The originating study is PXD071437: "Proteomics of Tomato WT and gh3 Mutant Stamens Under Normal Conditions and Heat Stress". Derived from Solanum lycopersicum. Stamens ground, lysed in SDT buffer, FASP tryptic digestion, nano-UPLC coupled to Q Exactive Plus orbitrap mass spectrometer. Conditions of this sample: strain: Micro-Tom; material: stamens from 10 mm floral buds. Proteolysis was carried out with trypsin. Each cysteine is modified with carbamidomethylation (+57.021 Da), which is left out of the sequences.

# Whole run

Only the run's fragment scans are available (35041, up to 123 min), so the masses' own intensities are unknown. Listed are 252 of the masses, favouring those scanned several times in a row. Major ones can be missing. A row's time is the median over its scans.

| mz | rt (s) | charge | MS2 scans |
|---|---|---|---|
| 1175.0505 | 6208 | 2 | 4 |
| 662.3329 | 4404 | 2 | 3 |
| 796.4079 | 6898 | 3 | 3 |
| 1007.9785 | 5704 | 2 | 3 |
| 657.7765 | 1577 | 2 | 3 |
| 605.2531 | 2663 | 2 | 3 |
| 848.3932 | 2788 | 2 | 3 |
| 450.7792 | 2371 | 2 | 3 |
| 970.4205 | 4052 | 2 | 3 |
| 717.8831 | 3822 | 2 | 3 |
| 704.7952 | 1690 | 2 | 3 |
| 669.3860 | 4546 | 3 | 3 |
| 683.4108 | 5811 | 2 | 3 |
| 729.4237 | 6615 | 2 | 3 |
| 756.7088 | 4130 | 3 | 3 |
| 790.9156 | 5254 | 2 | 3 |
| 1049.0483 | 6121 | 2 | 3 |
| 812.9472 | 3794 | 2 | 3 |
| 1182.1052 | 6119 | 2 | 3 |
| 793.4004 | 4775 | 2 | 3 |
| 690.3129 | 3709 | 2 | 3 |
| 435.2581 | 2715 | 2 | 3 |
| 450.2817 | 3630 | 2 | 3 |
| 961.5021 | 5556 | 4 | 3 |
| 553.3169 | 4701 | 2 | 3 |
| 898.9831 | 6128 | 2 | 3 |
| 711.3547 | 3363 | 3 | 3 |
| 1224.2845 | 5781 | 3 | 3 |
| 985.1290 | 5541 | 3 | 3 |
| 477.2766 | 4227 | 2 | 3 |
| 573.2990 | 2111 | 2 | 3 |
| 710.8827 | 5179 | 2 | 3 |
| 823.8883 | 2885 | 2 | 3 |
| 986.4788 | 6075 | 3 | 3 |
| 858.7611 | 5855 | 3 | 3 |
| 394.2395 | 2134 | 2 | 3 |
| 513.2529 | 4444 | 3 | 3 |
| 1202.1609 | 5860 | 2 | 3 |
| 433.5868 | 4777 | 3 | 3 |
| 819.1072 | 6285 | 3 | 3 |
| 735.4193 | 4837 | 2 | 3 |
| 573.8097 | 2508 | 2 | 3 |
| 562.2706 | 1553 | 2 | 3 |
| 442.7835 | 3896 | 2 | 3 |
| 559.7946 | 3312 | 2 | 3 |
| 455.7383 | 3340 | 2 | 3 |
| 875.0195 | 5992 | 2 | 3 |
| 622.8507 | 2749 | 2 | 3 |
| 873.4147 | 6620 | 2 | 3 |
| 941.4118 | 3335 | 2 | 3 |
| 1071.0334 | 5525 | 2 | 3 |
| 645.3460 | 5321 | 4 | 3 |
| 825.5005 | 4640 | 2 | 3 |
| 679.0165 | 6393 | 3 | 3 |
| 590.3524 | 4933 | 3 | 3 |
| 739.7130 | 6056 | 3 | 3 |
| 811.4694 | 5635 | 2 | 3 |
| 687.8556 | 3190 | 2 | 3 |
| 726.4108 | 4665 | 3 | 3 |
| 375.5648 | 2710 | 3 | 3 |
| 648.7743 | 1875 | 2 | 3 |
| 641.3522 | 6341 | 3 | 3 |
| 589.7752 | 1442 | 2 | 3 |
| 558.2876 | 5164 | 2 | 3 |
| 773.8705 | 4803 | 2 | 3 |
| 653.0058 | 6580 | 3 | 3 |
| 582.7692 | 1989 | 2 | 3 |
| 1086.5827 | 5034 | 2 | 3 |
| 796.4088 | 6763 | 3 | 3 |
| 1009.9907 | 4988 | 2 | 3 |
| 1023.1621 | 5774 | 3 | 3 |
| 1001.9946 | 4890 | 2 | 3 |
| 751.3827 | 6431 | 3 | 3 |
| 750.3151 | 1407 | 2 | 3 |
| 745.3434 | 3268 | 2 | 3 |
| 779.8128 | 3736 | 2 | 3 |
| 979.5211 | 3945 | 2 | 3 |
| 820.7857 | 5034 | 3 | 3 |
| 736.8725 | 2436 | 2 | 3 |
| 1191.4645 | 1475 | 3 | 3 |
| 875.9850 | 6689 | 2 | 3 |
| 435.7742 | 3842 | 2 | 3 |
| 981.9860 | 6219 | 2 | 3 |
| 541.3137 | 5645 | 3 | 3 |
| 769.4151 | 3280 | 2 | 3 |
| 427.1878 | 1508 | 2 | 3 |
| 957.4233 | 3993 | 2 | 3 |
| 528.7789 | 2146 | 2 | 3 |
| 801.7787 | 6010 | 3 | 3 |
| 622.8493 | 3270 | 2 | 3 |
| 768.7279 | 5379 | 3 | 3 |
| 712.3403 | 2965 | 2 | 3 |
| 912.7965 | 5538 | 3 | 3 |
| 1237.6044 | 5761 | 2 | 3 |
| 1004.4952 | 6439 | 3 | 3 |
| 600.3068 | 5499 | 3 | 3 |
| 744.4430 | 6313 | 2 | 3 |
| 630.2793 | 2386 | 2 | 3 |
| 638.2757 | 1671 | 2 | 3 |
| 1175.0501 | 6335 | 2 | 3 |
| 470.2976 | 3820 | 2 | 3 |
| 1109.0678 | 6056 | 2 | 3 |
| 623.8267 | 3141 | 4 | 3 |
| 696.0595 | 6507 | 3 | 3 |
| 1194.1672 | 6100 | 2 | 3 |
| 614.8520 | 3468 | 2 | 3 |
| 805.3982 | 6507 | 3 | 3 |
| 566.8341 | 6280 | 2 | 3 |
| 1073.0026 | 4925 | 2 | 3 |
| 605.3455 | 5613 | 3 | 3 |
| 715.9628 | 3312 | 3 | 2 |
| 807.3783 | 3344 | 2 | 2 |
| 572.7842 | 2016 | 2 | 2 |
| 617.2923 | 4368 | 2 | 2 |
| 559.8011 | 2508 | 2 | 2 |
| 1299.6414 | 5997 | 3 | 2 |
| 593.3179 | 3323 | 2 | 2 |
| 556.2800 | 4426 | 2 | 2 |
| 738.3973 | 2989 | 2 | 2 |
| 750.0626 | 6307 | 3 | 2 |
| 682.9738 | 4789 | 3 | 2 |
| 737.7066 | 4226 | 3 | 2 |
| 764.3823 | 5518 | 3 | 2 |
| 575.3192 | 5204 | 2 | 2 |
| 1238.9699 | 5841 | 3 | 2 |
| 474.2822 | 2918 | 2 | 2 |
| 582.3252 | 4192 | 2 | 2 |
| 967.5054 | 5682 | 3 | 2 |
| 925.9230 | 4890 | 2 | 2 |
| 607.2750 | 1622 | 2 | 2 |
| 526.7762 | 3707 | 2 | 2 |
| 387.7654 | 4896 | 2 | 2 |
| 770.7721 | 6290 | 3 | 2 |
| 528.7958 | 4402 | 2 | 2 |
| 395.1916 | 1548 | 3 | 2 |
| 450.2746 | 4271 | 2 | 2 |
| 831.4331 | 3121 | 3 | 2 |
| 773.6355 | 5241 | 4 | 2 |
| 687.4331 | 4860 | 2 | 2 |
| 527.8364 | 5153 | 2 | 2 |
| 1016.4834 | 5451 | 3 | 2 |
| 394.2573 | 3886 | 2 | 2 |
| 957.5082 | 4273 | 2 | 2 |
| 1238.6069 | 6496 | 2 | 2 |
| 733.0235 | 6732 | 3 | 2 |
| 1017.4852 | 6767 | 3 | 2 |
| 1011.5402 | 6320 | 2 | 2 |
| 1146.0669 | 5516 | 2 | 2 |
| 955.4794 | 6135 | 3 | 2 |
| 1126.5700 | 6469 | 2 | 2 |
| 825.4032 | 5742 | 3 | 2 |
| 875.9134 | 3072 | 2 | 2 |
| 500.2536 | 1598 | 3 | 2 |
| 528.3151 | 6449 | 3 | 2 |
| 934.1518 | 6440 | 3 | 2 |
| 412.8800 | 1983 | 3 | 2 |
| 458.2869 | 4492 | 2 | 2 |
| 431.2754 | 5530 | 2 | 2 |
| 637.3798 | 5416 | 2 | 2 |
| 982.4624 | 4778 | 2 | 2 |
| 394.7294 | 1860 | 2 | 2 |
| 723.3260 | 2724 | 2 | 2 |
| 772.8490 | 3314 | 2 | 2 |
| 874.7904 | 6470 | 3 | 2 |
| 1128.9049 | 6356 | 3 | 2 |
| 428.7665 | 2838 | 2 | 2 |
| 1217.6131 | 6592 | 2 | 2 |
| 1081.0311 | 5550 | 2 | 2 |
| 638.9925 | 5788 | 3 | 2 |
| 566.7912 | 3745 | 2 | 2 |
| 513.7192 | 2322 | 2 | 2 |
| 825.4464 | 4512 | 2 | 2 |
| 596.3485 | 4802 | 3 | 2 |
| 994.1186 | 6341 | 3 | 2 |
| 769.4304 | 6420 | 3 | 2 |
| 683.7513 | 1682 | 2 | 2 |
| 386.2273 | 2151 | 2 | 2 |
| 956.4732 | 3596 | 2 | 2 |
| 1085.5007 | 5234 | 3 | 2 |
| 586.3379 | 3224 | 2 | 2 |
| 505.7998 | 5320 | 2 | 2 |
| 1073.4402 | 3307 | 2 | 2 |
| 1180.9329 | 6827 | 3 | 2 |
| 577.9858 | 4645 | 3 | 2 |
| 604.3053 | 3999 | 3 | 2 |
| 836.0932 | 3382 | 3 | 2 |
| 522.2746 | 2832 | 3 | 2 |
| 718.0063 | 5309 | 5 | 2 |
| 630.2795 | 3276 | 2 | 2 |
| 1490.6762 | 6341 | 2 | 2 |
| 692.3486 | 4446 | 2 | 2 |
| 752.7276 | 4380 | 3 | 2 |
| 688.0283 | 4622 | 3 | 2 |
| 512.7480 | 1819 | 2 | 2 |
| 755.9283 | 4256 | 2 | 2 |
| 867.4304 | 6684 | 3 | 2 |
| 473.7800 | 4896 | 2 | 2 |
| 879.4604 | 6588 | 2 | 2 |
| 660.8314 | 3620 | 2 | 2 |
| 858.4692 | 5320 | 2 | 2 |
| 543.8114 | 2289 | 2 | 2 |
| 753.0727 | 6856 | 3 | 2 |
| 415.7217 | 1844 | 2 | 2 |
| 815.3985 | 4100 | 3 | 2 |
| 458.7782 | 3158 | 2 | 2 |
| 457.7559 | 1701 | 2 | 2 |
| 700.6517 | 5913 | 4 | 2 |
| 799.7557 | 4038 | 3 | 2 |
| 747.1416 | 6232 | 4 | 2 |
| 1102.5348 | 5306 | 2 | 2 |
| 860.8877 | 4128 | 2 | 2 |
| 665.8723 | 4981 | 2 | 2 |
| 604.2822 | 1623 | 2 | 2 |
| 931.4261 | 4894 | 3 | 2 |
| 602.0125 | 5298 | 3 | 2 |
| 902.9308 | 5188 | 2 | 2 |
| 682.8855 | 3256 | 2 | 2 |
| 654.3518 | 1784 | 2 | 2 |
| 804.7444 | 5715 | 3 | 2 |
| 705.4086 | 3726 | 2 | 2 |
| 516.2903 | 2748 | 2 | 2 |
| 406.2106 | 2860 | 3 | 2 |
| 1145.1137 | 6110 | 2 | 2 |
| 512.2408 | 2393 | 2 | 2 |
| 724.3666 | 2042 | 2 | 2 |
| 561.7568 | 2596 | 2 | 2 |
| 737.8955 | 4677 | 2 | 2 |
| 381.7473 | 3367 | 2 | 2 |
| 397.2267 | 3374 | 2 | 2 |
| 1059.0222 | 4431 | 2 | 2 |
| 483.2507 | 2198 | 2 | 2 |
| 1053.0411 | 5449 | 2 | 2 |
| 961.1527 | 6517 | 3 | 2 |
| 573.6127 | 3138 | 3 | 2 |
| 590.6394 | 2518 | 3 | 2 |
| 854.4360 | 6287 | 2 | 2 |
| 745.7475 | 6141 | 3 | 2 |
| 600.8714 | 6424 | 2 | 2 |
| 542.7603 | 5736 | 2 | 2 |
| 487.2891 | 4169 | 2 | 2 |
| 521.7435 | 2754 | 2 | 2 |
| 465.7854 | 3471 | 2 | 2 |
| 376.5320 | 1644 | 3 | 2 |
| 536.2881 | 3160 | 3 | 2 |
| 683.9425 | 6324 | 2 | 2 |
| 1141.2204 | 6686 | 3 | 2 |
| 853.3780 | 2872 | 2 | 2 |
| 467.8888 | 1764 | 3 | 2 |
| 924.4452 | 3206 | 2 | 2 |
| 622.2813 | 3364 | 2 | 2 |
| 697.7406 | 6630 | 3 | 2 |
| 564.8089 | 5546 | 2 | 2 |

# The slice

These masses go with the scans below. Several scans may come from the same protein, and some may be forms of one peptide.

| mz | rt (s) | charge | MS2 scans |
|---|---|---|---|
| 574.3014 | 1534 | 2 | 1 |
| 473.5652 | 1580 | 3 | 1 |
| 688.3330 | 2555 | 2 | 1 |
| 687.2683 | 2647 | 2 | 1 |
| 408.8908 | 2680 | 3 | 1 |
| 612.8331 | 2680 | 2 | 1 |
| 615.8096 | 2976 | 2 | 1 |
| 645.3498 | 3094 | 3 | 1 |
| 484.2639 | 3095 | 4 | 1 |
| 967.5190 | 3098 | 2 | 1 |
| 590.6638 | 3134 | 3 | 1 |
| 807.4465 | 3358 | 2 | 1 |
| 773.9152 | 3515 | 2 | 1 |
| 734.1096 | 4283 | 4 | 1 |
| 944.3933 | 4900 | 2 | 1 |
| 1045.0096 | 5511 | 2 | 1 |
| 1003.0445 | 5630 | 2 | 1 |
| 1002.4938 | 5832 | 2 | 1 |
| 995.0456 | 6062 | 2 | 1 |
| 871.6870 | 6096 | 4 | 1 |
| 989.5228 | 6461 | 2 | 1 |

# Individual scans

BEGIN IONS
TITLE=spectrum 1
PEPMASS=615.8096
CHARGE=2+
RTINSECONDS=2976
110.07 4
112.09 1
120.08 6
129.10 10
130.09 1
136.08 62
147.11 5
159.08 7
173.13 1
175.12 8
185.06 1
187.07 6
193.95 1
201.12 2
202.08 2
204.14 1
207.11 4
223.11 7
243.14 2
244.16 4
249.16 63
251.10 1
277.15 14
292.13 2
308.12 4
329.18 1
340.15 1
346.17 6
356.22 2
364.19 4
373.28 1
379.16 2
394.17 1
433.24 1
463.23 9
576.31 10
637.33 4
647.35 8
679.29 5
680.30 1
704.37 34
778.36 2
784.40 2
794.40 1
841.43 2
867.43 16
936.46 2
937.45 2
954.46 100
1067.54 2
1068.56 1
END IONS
What it could be:
1) YISYGALSSNR (99%)
Explained peaks:
| m/z | ion |
|---|---|
| 112.09 | imm. R-NH3 |
| 136.08 | imm. Y |
| 173.13 | int IS-CO |
| 175.12 | y(1) |
| 201.12 | int IS |
| 202.08 | int SN |
| 223.11 | int SY-CO |
| 249.16 | a(2) |
| 251.10 | int SY |
| 277.15 | b(2) |
| 292.13 | int YGA |
| 308.12 | int SYG |
| 329.18 | int GALS |
| 346.17 | b(3)-H2O |
| 364.19 | b(3) |
| 379.16 | int SYGA |
| 463.23 | y(4) |
| 576.31 | y(5) |
| 647.35 | y(6) |
| 704.37 | y(7) |
| 867.43 | y(8) |
| 936.46 | y(9)-H2O |
| 954.46 | y(9) |
| 1067.54 | y(10) |

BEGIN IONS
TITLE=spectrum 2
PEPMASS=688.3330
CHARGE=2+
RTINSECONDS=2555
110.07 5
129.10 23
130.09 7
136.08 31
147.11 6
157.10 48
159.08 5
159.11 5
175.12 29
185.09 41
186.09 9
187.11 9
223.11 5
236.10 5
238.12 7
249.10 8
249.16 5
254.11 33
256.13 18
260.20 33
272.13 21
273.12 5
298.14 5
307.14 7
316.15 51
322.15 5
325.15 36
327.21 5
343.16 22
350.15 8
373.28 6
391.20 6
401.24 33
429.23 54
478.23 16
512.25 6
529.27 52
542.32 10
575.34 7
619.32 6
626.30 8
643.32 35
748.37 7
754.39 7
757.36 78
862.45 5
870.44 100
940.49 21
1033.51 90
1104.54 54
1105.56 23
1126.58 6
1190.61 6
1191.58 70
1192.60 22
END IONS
What it could be:
1) SPSAYLNNPAGER (99%)
Explained peaks:
| m/z | ion |
|---|---|
| 136.08 | imm. Y |
| 157.10 | a(2) |
| 159.08 | int SA |
| 175.12 | y(1) |
| 185.09 | b(2) |
| 238.12 | int PSA-H2O |
| 254.11 | b(3)-H2O |
| 256.13 | int PSA |
| 272.13 | b(3) |
| 325.15 | b(4)-H2O |
| 343.16 | b(4) |
| 391.20 | int YLN |
| 512.25 | y(5)-NH3 |
| 529.27 | y(5) |
| 619.32 | b(6) |
| 643.32 | y(6) |
| 757.36 | y(7) |
| 870.44 | y(8) |
| 1033.51 | y(9) |
| 1104.54 | y(10) |
| 1191.58 | y(11) |

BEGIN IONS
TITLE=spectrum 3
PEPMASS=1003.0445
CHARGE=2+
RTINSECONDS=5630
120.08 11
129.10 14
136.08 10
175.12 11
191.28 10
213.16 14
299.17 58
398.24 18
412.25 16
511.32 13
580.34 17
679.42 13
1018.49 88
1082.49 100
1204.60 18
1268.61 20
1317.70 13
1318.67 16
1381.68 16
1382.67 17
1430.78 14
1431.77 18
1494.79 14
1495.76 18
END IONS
What it could be:
1) IGQLVILSVPGEFTTM(+15.99)AGR (90%)
Explained peaks:
| m/z | ion |
|---|---|
| 120.08 | imm. F |
| 175.12 | y(1) |
| 213.16 | int LV |
| 299.17 | b(3) |
| 398.24 | int GQLV |
| 412.25 | b(4) |
| 511.32 | b(5) |
| 1018.49 | y(10)-CH4SO |
| 1082.49 | y(10) |
| 1204.60 | y(12)-CH4SO |
| 1268.61 | y(12) |
| 1381.68 | y(13) |
| 1382.67 | y(13) isotope |

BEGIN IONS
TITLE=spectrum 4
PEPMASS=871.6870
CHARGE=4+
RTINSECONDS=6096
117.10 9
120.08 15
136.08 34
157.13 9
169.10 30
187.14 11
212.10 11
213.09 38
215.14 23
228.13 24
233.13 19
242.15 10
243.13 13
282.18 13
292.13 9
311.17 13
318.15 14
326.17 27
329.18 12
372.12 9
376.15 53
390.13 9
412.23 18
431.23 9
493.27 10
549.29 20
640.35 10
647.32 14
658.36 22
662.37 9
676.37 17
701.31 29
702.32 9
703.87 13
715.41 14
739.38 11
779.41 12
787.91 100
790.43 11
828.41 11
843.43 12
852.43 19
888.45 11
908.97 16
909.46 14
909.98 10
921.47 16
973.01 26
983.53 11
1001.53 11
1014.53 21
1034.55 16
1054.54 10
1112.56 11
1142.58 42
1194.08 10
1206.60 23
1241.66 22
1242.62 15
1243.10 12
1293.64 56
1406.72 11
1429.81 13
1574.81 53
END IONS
What it could be:
1) VQTFSLPDLPYDYGALEPAISGDIMQLHHQK (99%)
Explained peaks:
| m/z | ion |
|---|---|
| 120.08 | imm. F |
| 136.08 | imm. Y |
| 169.10 | int PA |
| 213.09 | int PD |
| 215.14 | int LE-CO |
| 228.13 | b(2) |
| 242.15 | int QL |
| 243.13 | int LE |
| 282.18 | int PAI |
| 292.13 | int YGA |
| 311.17 | b(3)-H2O |
| 326.17 | int LPD |
| 329.18 | b(3) |
| 376.15 | int PYD |
| 412.23 | y(3) |
| 549.29 | y(4) |
| 647.32 | y(11)++ |
| 658.36 | b(6)-H2O |
| 662.37 | y(5) |
| 676.37 | b(6) |
| 701.31 | int PDLPYD |
| 703.87 | y(12)++ |
| 739.38 | y(13)++ |
| 779.41 | y(14)-NH3++ |
| 787.91 | y(14)++ |
| 790.43 | y(6) |
| 828.41 | y(22)+++ |
| 843.43 | y(15)-H2O++ |
| 852.43 | y(15)++ |
| 888.45 | b(8) |
| 908.97 | y(16)++ |
| 921.47 | y(7) |
| 973.01 | y(18)++ |
| 983.53 | b(9)-H2O |
| 1001.53 | b(9) |
| 1034.55 | y(8) |
| 1054.54 | y(19)++ |
| 1206.60 | y(10) |
| 1293.64 | y(11) |
| 1406.72 | y(12) |
| 1574.81 | y(14) |

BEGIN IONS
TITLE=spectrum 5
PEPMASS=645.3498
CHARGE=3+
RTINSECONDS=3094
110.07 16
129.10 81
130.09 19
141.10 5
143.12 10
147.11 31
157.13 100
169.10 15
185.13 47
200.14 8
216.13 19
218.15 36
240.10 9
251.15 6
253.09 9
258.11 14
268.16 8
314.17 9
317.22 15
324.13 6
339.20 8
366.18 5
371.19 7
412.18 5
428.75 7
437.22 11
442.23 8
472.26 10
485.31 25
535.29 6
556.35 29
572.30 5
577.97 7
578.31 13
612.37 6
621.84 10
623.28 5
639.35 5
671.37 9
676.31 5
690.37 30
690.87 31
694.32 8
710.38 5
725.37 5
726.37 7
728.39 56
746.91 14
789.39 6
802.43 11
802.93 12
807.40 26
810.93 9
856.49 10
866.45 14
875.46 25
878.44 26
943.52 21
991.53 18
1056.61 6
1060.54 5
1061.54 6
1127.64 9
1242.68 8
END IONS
What it could be:
1) ALEQLHDAISKGDAPAVAK (99%)
Explained peaks:
| m/z | ion |
|---|---|
| 110.07 | imm. H |
| 129.10 | y(1)-H2O |
| 130.09 | y(1)-NH3 |
| 141.10 | int AP-CO |
| 147.11 | y(1) |
| 157.13 | a(2) |
| 169.10 | int AP |
| 185.13 | b(2) |
| 200.14 | y(2)-H2O |
| 216.13 | int SK |
| 218.15 | y(2) |
| 240.10 | int EQ-H2O |
| 251.15 | int LH |
| 253.09 | int HD |
| 258.11 | int EQ |
| 268.16 | int PAV |
| 314.17 | b(3) |
| 317.22 | y(3) |
| 324.13 | int HDA |
| 339.20 | int APAV |
| 366.18 | int LHD |
| 371.19 | int LEQ |
| 428.75 | y(9)++ |
| 437.22 | int LHDA |
| 442.23 | b(4) |
| 472.26 | y(10)++ |
| 485.31 | y(5) |
| 556.35 | y(6) |
| 621.84 | y(13)++ |
| 639.35 | precursor-H2O+++ |
| 671.37 | y(7) |
| 690.37 | y(14)++ |
| 690.87 | y(14)++ isotope |
| 710.38 | y(8)-H2O |
| 725.37 | b(14)++ |
| 728.39 | y(8) |
| 746.91 | y(15)++ |
| 789.39 | b(7)-H2O |
| 802.43 | y(16)-NH3++ |
| 802.93 | y(16)-NH3++ isotope |
| 807.40 | b(7) |
| 810.93 | y(16)++ |
| 856.49 | y(9) |
| 866.45 | y(17)-H2O++ |
| 875.46 | y(17)++ |
| 878.44 | b(8) |
| 943.52 | y(10) |
| 991.53 | b(9) |
| 1056.61 | y(11) |
| 1060.54 | b(10)-H2O |
| 1061.54 | b(10)-NH3 |
| 1127.64 | y(12) |
| 1242.68 | y(13) |

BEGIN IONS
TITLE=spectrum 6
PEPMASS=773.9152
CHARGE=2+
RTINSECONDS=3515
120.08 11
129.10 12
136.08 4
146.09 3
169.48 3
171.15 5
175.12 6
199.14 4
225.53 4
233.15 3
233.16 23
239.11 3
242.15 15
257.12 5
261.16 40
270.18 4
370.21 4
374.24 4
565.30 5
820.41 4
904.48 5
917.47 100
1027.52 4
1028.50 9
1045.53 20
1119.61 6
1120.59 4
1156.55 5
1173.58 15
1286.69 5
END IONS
What it could be:
1) IFLQQPSTESQLR (99%)
Explained peaks:
| m/z | ion |
|---|---|
| 120.08 | imm. F |
| 175.12 | y(1) |
| 233.16 | a(2) |
| 242.15 | int LQ |
| 257.12 | int QQ |
| 261.16 | b(2) |
| 370.21 | int LQQ |
| 374.24 | b(3) |
| 820.41 | y(7) |
| 917.47 | y(8) |
| 1028.50 | y(9)-NH3 |
| 1045.53 | y(9) |
| 1156.55 | y(10)-NH3 |
| 1173.58 | y(10) |

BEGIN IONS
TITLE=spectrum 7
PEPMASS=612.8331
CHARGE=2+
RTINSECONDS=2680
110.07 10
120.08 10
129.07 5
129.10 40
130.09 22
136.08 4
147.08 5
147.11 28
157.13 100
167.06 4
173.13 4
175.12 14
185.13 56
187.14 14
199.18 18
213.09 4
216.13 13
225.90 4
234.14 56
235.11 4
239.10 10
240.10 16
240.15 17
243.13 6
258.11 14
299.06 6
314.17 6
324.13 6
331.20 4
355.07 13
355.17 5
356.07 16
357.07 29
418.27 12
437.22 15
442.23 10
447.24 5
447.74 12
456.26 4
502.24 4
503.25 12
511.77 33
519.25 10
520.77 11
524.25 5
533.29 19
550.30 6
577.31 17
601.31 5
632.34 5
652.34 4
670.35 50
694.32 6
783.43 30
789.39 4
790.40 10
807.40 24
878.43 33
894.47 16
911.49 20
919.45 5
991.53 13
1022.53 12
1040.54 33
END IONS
Relative to scan 5, this peptide measures about 709.38 Da lighter. The peaks in common include scan 5's b(2), b(3), b(4), b(7), b(8), b(9) and y(1). Moved by the same mass, divided by the ion's charge: that scan's y(10) to 234.14 (y(2) here), y(12) to 418.27 (y(4) here), y(13) to 533.29 (y(5) here), y(16)++ to 456.26 (y(8)++ here), y(17)++ to 520.77 (y(9)++ here).
What it could be:
1) ALEQLHDAISK (99%)
Explained peaks:
| m/z | ion |
|---|---|
| 110.07 | imm. H |
| 129.10 | y(1)-H2O |
| 130.09 | y(1)-NH3 |
| 147.11 | y(1) |
| 157.13 | a(2) |
| 185.13 | b(2) |
| 216.13 | y(2)-H2O |
| 234.14 | y(2) |
| 240.10 | int EQ-H2O |
| 243.13 | int LE |
| 258.11 | int EQ |
| 314.17 | b(3) |
| 324.13 | int HDA |
| 418.27 | y(4) |
| 437.22 | int LHDA |
| 442.23 | b(4) |
| 447.24 | y(8)-H2O++ |
| 447.74 | y(8)-NH3++ |
| 456.26 | y(8)++ |
| 511.77 | y(9)-H2O++ |
| 520.77 | y(9)++ |
| 533.29 | y(5) |
| 577.31 | y(10)++ |
| 652.34 | y(6)-H2O |
| 670.35 | y(6) |
| 783.43 | y(7) |
| 789.39 | b(7)-H2O |
| 807.40 | b(7) |
| 878.43 | b(8) |
| 894.47 | y(8)-NH3 |
| 911.49 | y(8) |
| 991.53 | b(9) |
| 1022.53 | y(9)-H2O |
| 1040.54 | y(9) |

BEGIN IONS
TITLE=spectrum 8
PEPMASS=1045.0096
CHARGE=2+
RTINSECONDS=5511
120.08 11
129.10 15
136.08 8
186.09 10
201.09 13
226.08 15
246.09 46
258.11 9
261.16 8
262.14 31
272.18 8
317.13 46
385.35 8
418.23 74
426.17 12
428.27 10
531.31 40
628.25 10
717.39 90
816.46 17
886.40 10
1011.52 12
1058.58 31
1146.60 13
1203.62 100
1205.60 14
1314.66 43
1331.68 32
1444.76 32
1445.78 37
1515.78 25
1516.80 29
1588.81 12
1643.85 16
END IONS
What it could be:
1) MNAEGAALQGSGWVWLGVDK (99%)
Explained peaks:
| m/z | ion |
|---|---|
| 129.10 | y(1)-H2O |
| 186.09 | int NA |
| 201.09 | int AE |
| 246.09 | b(2) |
| 258.11 | int AEG |
| 262.14 | y(2) |
| 317.13 | b(3) |
| 418.23 | y(4) |
| 531.31 | y(5) |
| 628.25 | b(7)-NH3 |
| 717.39 | y(6) |
| 816.46 | y(7) |
| 1146.60 | y(10) |
| 1203.62 | y(11) |
| 1314.66 | y(12)-NH3 |
| 1331.68 | y(12) |
| 1444.76 | y(13) |
| 1445.78 | y(13) isotope |
| 1515.78 | y(14) |
| 1516.80 | y(14) isotope |
| 1643.85 | y(16) |

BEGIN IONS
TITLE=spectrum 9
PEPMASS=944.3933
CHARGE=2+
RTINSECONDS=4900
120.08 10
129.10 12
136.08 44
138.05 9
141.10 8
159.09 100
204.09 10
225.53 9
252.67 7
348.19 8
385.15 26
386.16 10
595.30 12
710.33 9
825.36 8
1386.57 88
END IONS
What it could be:
1) DTWVPAYDDDDFCLR (90%)
Explained peaks:
| m/z | ion |
|---|---|
| 120.08 | imm. F |
| 136.08 | imm. Y |
| 159.09 | imm. W |
| 385.15 | b(3)-H2O |
| 595.30 | y(4) |
| 710.33 | y(5) |
| 825.36 | y(6) |
| 1386.57 | y(11) |

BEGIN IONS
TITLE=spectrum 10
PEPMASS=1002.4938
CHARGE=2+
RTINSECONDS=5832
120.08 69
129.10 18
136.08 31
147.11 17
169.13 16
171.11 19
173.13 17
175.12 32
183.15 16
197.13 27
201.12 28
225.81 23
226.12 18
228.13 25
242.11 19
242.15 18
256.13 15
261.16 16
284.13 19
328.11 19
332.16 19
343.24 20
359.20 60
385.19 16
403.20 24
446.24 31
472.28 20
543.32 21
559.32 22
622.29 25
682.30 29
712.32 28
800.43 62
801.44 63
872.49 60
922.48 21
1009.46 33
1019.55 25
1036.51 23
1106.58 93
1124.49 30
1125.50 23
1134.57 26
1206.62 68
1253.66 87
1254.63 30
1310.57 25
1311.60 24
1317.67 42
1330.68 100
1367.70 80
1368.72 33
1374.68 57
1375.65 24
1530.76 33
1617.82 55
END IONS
What it could be:
1) LGTDSYNFSFAEILSPSR (99%)
Explained peaks:
| m/z | ion |
|---|---|
| 120.08 | imm. F |
| 136.08 | imm. Y |
| 171.11 | b(2) |
| 173.13 | int LS-CO |
| 175.12 | y(1) |
| 201.12 | int LS |
| 359.20 | y(3) |
| 446.24 | y(4) |
| 559.32 | y(5) |
| 801.44 | y(7) |
| 872.49 | y(8) |
| 1019.55 | y(9) |
| 1106.58 | y(10) |
| 1253.66 | y(11) |
| 1367.70 | y(12) |
| 1530.76 | y(13) |

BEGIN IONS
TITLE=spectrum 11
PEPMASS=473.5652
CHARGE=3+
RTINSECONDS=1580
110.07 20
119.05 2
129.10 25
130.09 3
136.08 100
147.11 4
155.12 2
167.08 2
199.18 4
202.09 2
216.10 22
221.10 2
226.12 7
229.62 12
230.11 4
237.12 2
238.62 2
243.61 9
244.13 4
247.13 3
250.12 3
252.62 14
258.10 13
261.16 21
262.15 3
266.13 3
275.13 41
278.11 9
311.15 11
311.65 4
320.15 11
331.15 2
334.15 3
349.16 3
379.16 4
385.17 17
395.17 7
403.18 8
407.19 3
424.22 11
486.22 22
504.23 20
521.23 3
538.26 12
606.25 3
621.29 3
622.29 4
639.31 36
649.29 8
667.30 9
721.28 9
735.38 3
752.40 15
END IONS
What it could be:
1) HHQTYITNYNK (99%)
Explained peaks:
| m/z | ion |
|---|---|
| 110.07 | imm. H |
| 129.10 | y(1)-H2O |
| 130.09 | y(1)-NH3 |
| 136.08 | imm. Y |
| 147.11 | y(1) |
| 202.09 | b(3)++ |
| 216.10 | int TN |
| 243.61 | b(4)-H2O++ |
| 244.13 | y(2)-NH3 |
| 247.13 | a(2) |
| 250.12 | int NY-CO |
| 252.62 | b(4)++ |
| 261.16 | y(2) |
| 266.13 | int HQ |
| 275.13 | b(2) |
| 278.11 | int NY |
| 311.15 | y(5)-H2O++ |
| 311.65 | y(5)-NH3++ |
| 320.15 | y(5)++ |
| 334.15 | b(5)++ |
| 379.16 | int TNY |
| 385.17 | b(3)-H2O |
| 403.18 | b(3) |
| 407.19 | y(3)-NH3 |
| 424.22 | y(3) |
| 486.22 | b(4)-H2O |
| 504.23 | b(4) |
| 521.23 | y(4)-NH3 |
| 538.26 | y(4) |
| 622.29 | y(5)-NH3 |
| 639.31 | y(5) |
| 649.29 | b(5)-H2O |
| 667.30 | b(5) |
| 735.38 | y(6)-NH3 |
| 752.40 | y(6) |

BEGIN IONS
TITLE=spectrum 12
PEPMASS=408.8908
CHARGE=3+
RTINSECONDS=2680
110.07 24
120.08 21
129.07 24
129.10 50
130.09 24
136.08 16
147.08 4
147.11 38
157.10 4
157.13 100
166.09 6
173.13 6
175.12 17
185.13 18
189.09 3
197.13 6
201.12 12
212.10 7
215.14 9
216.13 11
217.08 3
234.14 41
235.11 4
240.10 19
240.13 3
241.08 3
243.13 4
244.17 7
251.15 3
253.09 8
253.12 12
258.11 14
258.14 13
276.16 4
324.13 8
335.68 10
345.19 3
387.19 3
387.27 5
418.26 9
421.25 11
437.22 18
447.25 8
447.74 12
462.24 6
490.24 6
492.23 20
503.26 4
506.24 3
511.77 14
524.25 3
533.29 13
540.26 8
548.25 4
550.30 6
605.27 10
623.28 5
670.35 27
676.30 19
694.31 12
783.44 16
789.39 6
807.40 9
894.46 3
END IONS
The same neutral mass as scan 7, in a different charge state and at about the same time. Recurring here: scan 7's b(2), b(7), y(1), y(2), y(4), y(5), y(6) and y(7).
What it could be:
1) ALEQLHDAISK (99%)
Explained peaks:
| m/z | ion |
|---|---|
| 110.07 | imm. H |
| 129.10 | y(1)-H2O |
| 130.09 | y(1)-NH3 |
| 147.11 | y(1) |
| 157.13 | a(2) |
| 185.13 | b(2) |
| 201.12 | y(4)-NH3++ |
| 215.14 | int LE-CO |
| 216.13 | y(2)-H2O |
| 234.14 | y(2) |
| 240.10 | int EQ-H2O |
| 243.13 | int LE |
| 251.15 | int LH |
| 253.09 | int HD |
| 258.11 | int EQ |
| 258.14 | y(5)-H2O++ |
| 324.13 | int HDA |
| 335.68 | y(6)++ |
| 418.26 | y(4) |
| 437.22 | int LHDA |
| 447.25 | y(8)-H2O++ |
| 447.74 | y(8)-NH3++ |
| 511.77 | y(9)-H2O++ |
| 533.29 | y(5) |
| 670.35 | y(6) |
| 783.44 | y(7) |
| 789.39 | b(7)-H2O |
| 807.40 | b(7) |

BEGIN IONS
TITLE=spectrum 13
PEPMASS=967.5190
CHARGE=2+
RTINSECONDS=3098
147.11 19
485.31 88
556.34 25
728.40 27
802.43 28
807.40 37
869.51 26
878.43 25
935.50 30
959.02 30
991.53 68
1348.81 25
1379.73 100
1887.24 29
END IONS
The same neutral mass as scan 5, at another charge and at about the same time. Shared peaks include that scan's b(7), b(8), b(9), y(1), y(5), y(6) and y(8).
What it could be:
1) ALEQLHDAISKGDAPAVAK (90%)
Explained peaks:
| m/z | ion |
|---|---|
| 147.11 | y(1) |
| 485.31 | y(5) |
| 556.34 | y(6) |
| 728.40 | y(8) |
| 802.43 | y(16)-NH3++ |
| 807.40 | b(7) |
| 878.43 | b(8) |
| 959.02 | precursor-NH3++ |
| 991.53 | b(9) |
| 1379.73 | y(14) |

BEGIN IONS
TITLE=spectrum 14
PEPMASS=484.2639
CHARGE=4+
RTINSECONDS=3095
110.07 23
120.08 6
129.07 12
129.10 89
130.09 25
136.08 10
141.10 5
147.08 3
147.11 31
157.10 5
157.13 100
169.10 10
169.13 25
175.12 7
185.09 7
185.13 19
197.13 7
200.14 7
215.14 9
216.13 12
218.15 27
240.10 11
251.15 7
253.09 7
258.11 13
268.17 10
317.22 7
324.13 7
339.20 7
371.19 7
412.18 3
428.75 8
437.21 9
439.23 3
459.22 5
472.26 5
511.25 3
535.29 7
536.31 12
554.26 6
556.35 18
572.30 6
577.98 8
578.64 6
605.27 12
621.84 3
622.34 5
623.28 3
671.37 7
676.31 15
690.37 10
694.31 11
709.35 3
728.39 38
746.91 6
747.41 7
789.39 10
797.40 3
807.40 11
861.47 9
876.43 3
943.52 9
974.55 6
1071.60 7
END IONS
The same neutral mass as scan 5, at another charge and at about the same time. The peaks in common include that scan's y(7), y(8), y(9)++, y(10), y(10)++, y(13)++, y(14)++ and y(15)++.
What it could be:
1) ALEQLHDAISKGDAPAVAK (99%)
Explained peaks:
| m/z | ion |
|---|---|
| 110.07 | imm. H |
| 129.10 | y(1)-H2O |
| 130.09 | y(1)-NH3 |
| 141.10 | int AP-CO |
| 147.11 | y(1) |
| 157.13 | a(2) |
| 169.10 | int AP |
| 185.13 | b(2) |
| 200.14 | y(2)-H2O |
| 216.13 | int SK |
| 218.15 | y(2) |
| 240.10 | int EQ-H2O |
| 251.15 | int LH |
| 253.09 | int HD |
| 258.11 | int EQ |
| 268.17 | int PAV |
| 317.22 | y(3) |
| 324.13 | int HDA |
| 339.20 | int APAV |
| 371.19 | int LEQ |
| 428.75 | y(9)++ |
| 437.21 | int LHDA |
| 472.26 | y(10)++ |
| 556.35 | y(6) |
| 621.84 | y(13)++ |
| 671.37 | y(7) |
| 690.37 | y(14)++ |
| 728.39 | y(8) |
| 746.91 | y(15)++ |
| 747.41 | y(15)++ isotope |
| 789.39 | b(7)-H2O |
| 807.40 | b(7) |
| 943.52 | y(10) |

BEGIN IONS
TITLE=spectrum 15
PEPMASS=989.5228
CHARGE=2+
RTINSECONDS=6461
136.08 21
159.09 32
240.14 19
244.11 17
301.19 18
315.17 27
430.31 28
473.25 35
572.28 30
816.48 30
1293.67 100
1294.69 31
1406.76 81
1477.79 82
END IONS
What it could be:
1) GSLGWAIDTNFGSLEALVK (90%)
Explained peaks:
| m/z | ion |
|---|---|
| 159.09 | imm. W |
| 240.14 | b(3)-H2O |
| 244.11 | int GW |
| 315.17 | b(4) |
| 430.31 | y(4) |
| 572.28 | b(6) |
| 816.48 | y(8) |
| 1293.67 | y(12) |
| 1406.76 | y(13) |
| 1477.79 | y(14) |

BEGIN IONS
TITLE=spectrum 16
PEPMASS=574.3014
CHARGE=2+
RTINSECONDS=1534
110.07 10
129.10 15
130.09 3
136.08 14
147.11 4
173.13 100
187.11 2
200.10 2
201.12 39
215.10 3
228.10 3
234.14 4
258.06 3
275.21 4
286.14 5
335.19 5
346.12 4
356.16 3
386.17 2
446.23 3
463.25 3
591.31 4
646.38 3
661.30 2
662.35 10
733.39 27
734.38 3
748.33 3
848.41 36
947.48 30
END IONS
What it could be:
1) TVVDAAQQTSK (99%)
Explained peaks:
| m/z | ion |
|---|---|
| 129.10 | y(1)-H2O |
| 130.09 | y(1)-NH3 |
| 147.11 | y(1) |
| 173.13 | a(2) |
| 187.11 | int VD-CO |
| 200.10 | int AQ |
| 201.12 | b(2) |
| 215.10 | int VD |
| 234.14 | y(2) |
| 286.14 | int VDA |
| 335.19 | y(3) |
| 386.17 | int DAAQ |
| 446.23 | y(4)-NH3 |
| 463.25 | y(4) |
| 591.31 | y(5) |
| 662.35 | y(6) |
| 733.39 | y(7) |
| 848.41 | y(8) |
| 947.48 | y(9) |

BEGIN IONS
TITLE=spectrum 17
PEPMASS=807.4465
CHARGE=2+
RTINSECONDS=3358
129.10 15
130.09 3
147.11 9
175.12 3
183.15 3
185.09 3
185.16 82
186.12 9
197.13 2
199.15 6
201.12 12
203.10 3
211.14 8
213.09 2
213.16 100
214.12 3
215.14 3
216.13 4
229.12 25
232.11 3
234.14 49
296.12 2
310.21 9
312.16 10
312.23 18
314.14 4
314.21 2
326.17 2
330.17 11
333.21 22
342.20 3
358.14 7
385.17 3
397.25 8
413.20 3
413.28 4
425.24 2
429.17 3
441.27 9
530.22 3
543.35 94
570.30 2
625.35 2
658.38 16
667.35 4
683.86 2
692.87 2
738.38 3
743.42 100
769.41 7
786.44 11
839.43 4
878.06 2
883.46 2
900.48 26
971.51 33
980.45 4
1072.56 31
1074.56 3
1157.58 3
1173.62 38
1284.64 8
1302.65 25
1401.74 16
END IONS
What it could be:
1) LVVETTANQDPLVSK (90%)
Explained peaks:
| m/z | ion |
|---|---|
| 129.10 | y(1)-H2O |
| 130.09 | y(1)-NH3 |
| 147.11 | y(1) |
| 183.15 | int PL-CO |
| 185.09 | int DP-CO |
| 185.16 | a(2) |
| 199.15 | int VV |
| 201.12 | int VE-CO |
| 203.10 | int TT |
| 211.14 | int PL |
| 213.09 | int DP |
| 213.16 | b(2) |
| 216.13 | y(2)-H2O |
| 229.12 | int VE |
| 234.14 | y(2) |
| 310.21 | int PLV |
| 312.16 | int VET-H2O |
| 312.23 | b(3) |
| 326.17 | int DPL |
| 330.17 | int VET |
| 333.21 | y(3) |
| 358.14 | int NQD |
| 397.25 | int PLVS |
| 413.28 | a(4) |
| 425.24 | int DPLV |
| 429.17 | int ANQD |
| 441.27 | b(4) |
| 543.35 | y(5) |
| 625.35 | b(6)-H2O |
| 658.38 | y(6) |
| 769.41 | y(7)-NH3 |
| 786.44 | y(7) |
| 883.46 | y(8)-NH3 |
| 900.48 | y(8) |
| 971.51 | y(9) |
| 1072.56 | y(10) |
| 1173.62 | y(11) |
| 1284.64 | y(12)-H2O |
| 1302.65 | y(12) |
| 1401.74 | y(13) |

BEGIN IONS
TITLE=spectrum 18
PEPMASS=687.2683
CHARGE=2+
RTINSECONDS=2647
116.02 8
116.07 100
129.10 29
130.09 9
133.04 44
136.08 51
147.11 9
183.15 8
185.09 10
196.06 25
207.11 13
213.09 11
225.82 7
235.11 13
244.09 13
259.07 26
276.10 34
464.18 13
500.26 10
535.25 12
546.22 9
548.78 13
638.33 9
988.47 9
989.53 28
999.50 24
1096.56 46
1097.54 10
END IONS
What it could be:
1) YANDVYENECP (90%)
Explained peaks:
| m/z | ion |
|---|---|
| 116.07 | y(1) |
| 133.04 | imm. C(cam) |
| 136.08 | imm. Y |
| 207.11 | a(2) |
| 235.11 | b(2) |
| 276.10 | y(2) |
| 464.18 | b(4) |
| 546.22 | b(5)-NH3 |

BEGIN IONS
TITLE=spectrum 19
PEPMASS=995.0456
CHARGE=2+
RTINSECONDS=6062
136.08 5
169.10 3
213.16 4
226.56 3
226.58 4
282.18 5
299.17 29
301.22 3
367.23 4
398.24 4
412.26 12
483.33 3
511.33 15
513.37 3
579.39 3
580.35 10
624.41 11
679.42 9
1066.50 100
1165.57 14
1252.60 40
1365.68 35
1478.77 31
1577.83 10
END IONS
Relative to scan 3, the neutral mass is about 16.00 Da lighter. Recurring here: that scan's b(3), b(4) and b(5). Moved by the same mass: scan 3's y(10) to 1066.50, y(12) to 1252.60, y(13) to 1365.68.
What it could be:
1) IGQLVILSVPGEFTTMAGR (90%)
Explained peaks:
| m/z | ion |
|---|---|
| 213.16 | int LV |
| 299.17 | b(3) |
| 398.24 | int GQLV |
| 412.26 | b(4) |
| 483.33 | a(5) |
| 511.33 | b(5) |
| 624.41 | b(6) |
| 1066.50 | y(10) |
| 1165.57 | y(11) |
| 1252.60 | y(12) |
| 1365.68 | y(13) |
| 1478.77 | y(14) |
| 1577.83 | y(15) |

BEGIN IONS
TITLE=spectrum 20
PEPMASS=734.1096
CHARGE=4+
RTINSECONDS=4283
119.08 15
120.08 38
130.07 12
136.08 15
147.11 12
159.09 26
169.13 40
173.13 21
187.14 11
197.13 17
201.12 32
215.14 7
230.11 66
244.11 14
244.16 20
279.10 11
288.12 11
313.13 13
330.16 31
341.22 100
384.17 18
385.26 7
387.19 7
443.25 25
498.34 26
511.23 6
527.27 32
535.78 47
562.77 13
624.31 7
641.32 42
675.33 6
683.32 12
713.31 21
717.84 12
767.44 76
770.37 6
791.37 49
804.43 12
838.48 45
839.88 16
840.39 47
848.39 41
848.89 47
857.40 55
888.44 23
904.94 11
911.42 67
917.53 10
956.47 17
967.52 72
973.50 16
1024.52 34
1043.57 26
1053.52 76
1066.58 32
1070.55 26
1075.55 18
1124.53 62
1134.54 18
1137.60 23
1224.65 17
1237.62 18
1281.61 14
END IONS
What it could be:
1) FNGGGHINHSIFWNNLAPVSEGGGEPPK selected as M+1 (99%)
Explained peaks:
| m/z | ion |
|---|---|
| 120.08 | imm. F |
| 147.11 | y(1) |
| 159.09 | imm. W |
| 244.11 | b(2)-H2O |
| 244.16 | y(2) |
| 341.22 | y(3) |
| 511.23 | b(10)++ |
| 527.27 | y(11)++ |
| 641.32 | y(7) |
| 683.32 | b(7) |
| 770.37 | y(8) |
| 791.37 | b(14)++ |
| 839.88 | b(15)-NH3++ |
| 840.39 | b(15)-NH3++ isotope |
| 848.39 | b(15)++ |
| 848.89 | b(15)++ isotope |
| 857.40 | y(9) |
| 904.94 | b(16)++ |
| 956.47 | y(10) |
| 1053.52 | y(11) |
| 1134.54 | b(11) |
| 1281.61 | b(12) |

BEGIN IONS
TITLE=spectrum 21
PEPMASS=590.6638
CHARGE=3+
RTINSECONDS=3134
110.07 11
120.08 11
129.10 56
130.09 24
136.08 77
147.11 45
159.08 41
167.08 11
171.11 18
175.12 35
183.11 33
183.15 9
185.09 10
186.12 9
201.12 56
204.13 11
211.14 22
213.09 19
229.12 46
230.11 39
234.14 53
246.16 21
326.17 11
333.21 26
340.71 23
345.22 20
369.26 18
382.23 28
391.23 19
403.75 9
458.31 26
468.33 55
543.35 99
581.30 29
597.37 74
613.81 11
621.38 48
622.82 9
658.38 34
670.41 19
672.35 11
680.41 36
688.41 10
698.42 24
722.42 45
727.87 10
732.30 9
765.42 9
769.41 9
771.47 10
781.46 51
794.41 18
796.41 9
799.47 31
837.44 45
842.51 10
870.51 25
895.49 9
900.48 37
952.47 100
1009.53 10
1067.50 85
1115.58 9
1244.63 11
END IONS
Compared with scan 17, this peptide measures about 156.09 Da heavier. Recurring here: scan 17's y(1), y(2), y(3), y(5), y(6) and y(8). Moved by the same mass: scan 17's b(3) to 468.33 (b(4) here), b(4) to 597.37 (b(5) here).
What it could be:
1) RLVVETTANQDPLVSK (99%)
Explained peaks:
| m/z | ion |
|---|---|
| 129.10 | y(1)-H2O |
| 130.09 | y(1)-NH3 |
| 147.11 | y(1) |
| 234.14 | y(2) |
| 326.17 | int DPL |
| 333.21 | y(3) |
| 340.71 | b(6)-H2O++ |
| 369.26 | b(3) |
| 391.23 | b(7)-H2O++ |
| 468.33 | b(4) |
| 543.35 | y(5) |
| 597.37 | b(5) |
| 658.38 | y(6) |
| 680.41 | b(6)-H2O |
| 698.42 | b(6) |
| 769.41 | y(7)-NH3 |
| 771.47 | a(7) |
| 781.46 | b(7)-H2O |
| 799.47 | b(7) |
| 842.51 | a(8) |
| 870.51 | b(8) |
| 900.48 | y(8) |

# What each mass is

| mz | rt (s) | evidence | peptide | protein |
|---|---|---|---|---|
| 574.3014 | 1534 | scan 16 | TVVDAAQQTSK | Rhodanese domain-containing protein (A0A3Q7FRE5) |
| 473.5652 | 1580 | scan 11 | HHQTYITNYNK | Superoxide dismutase (A0A3Q7GSL2) |
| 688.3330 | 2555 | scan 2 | SPSAYLNNPAGER | Neutral ceramidase (A0A3Q7FD22) |
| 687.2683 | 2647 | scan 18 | YANDVYENECP | Superoxide dismutase (A0A3Q7GSL2) |
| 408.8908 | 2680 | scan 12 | ALEQLHDAISK | Superoxide dismutase (A0A3Q7GSL2) |
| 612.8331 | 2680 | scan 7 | ALEQLHDAISK | Superoxide dismutase (A0A3Q7GSL2) |
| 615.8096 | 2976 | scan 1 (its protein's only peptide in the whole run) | YISYGALSSNR | Uncharacterized protein (A0A3Q7EGN8) (rests on one peptide) |
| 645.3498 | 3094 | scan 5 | ALEQLHDAISKGDAPAVAK | Superoxide dismutase (A0A3Q7GSL2) |
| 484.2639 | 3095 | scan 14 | ALEQLHDAISKGDAPAVAK | Superoxide dismutase (A0A3Q7GSL2) |
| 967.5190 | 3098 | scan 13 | ALEQLHDAISKGDAPAVAK | Superoxide dismutase (A0A3Q7GSL2) |
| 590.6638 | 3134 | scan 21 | RLVVETTANQDPLVSK | Superoxide dismutase (A0A3Q7GSL2) |
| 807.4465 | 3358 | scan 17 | LVVETTANQDPLVSK | Superoxide dismutase (A0A3Q7GSL2) |
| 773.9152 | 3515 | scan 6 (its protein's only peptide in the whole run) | IFLQQPSTESQLR | Uncharacterized protein (A0A494G8A4) (rests on one peptide) |
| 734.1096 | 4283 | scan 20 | FNGGGHINHSIFWNNLAPVSEGGGEPPK selected as M+1 | Superoxide dismutase (A0A3Q7GSL2) |
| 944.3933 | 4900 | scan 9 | DTWVPAYDDDDFCLR | Neutral ceramidase (A0A3Q7FD22) |
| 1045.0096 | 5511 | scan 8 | MNAEGAALQGSGWVWLGVDK | Superoxide dismutase (A0A3Q7GSL2) |
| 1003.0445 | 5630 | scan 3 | IGQLVILSVPGEFTTM(+15.99)AGR | Neutral ceramidase (A0A3Q7FD22) |
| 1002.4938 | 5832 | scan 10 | LGTDSYNFSFAEILSPSR | Rhodanese domain-containing protein (A0A3Q7FRE5) |
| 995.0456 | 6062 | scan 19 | IGQLVILSVPGEFTTMAGR | Neutral ceramidase (A0A3Q7FD22) |
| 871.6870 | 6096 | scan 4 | VQTFSLPDLPYDYGALEPAISGDIMQLHHQK | Superoxide dismutase (A0A3Q7GSL2) |
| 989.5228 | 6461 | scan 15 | GSLGWAIDTNFGSLEALVK | Superoxide dismutase (A0A3Q7GSL2) |

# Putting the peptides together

- Scans 2, 3, 9 and 19: 3 peptides of Neutral ceramidase (A0A3Q7FD22). These scans cover residues 179-191, 515-533 and 692-706 of its 764 residues.
- Scans 4, 5, 7, 8, 11, 12, 13, 14, 15, 17, 18, 20 and 21: 10 peptides of Superoxide dismutase (LOC101256386, A0A3Q7GSL2). These scans cover residues 25-85, 92-138, 140-159, 163-178 and 218-228 of its 228 residues.
- Scans 10 and 16: 2 peptides of Rhodanese domain-containing protein (A0A3Q7FRE5). These scans cover residues 164-174 and 357-374 of its 392 residues.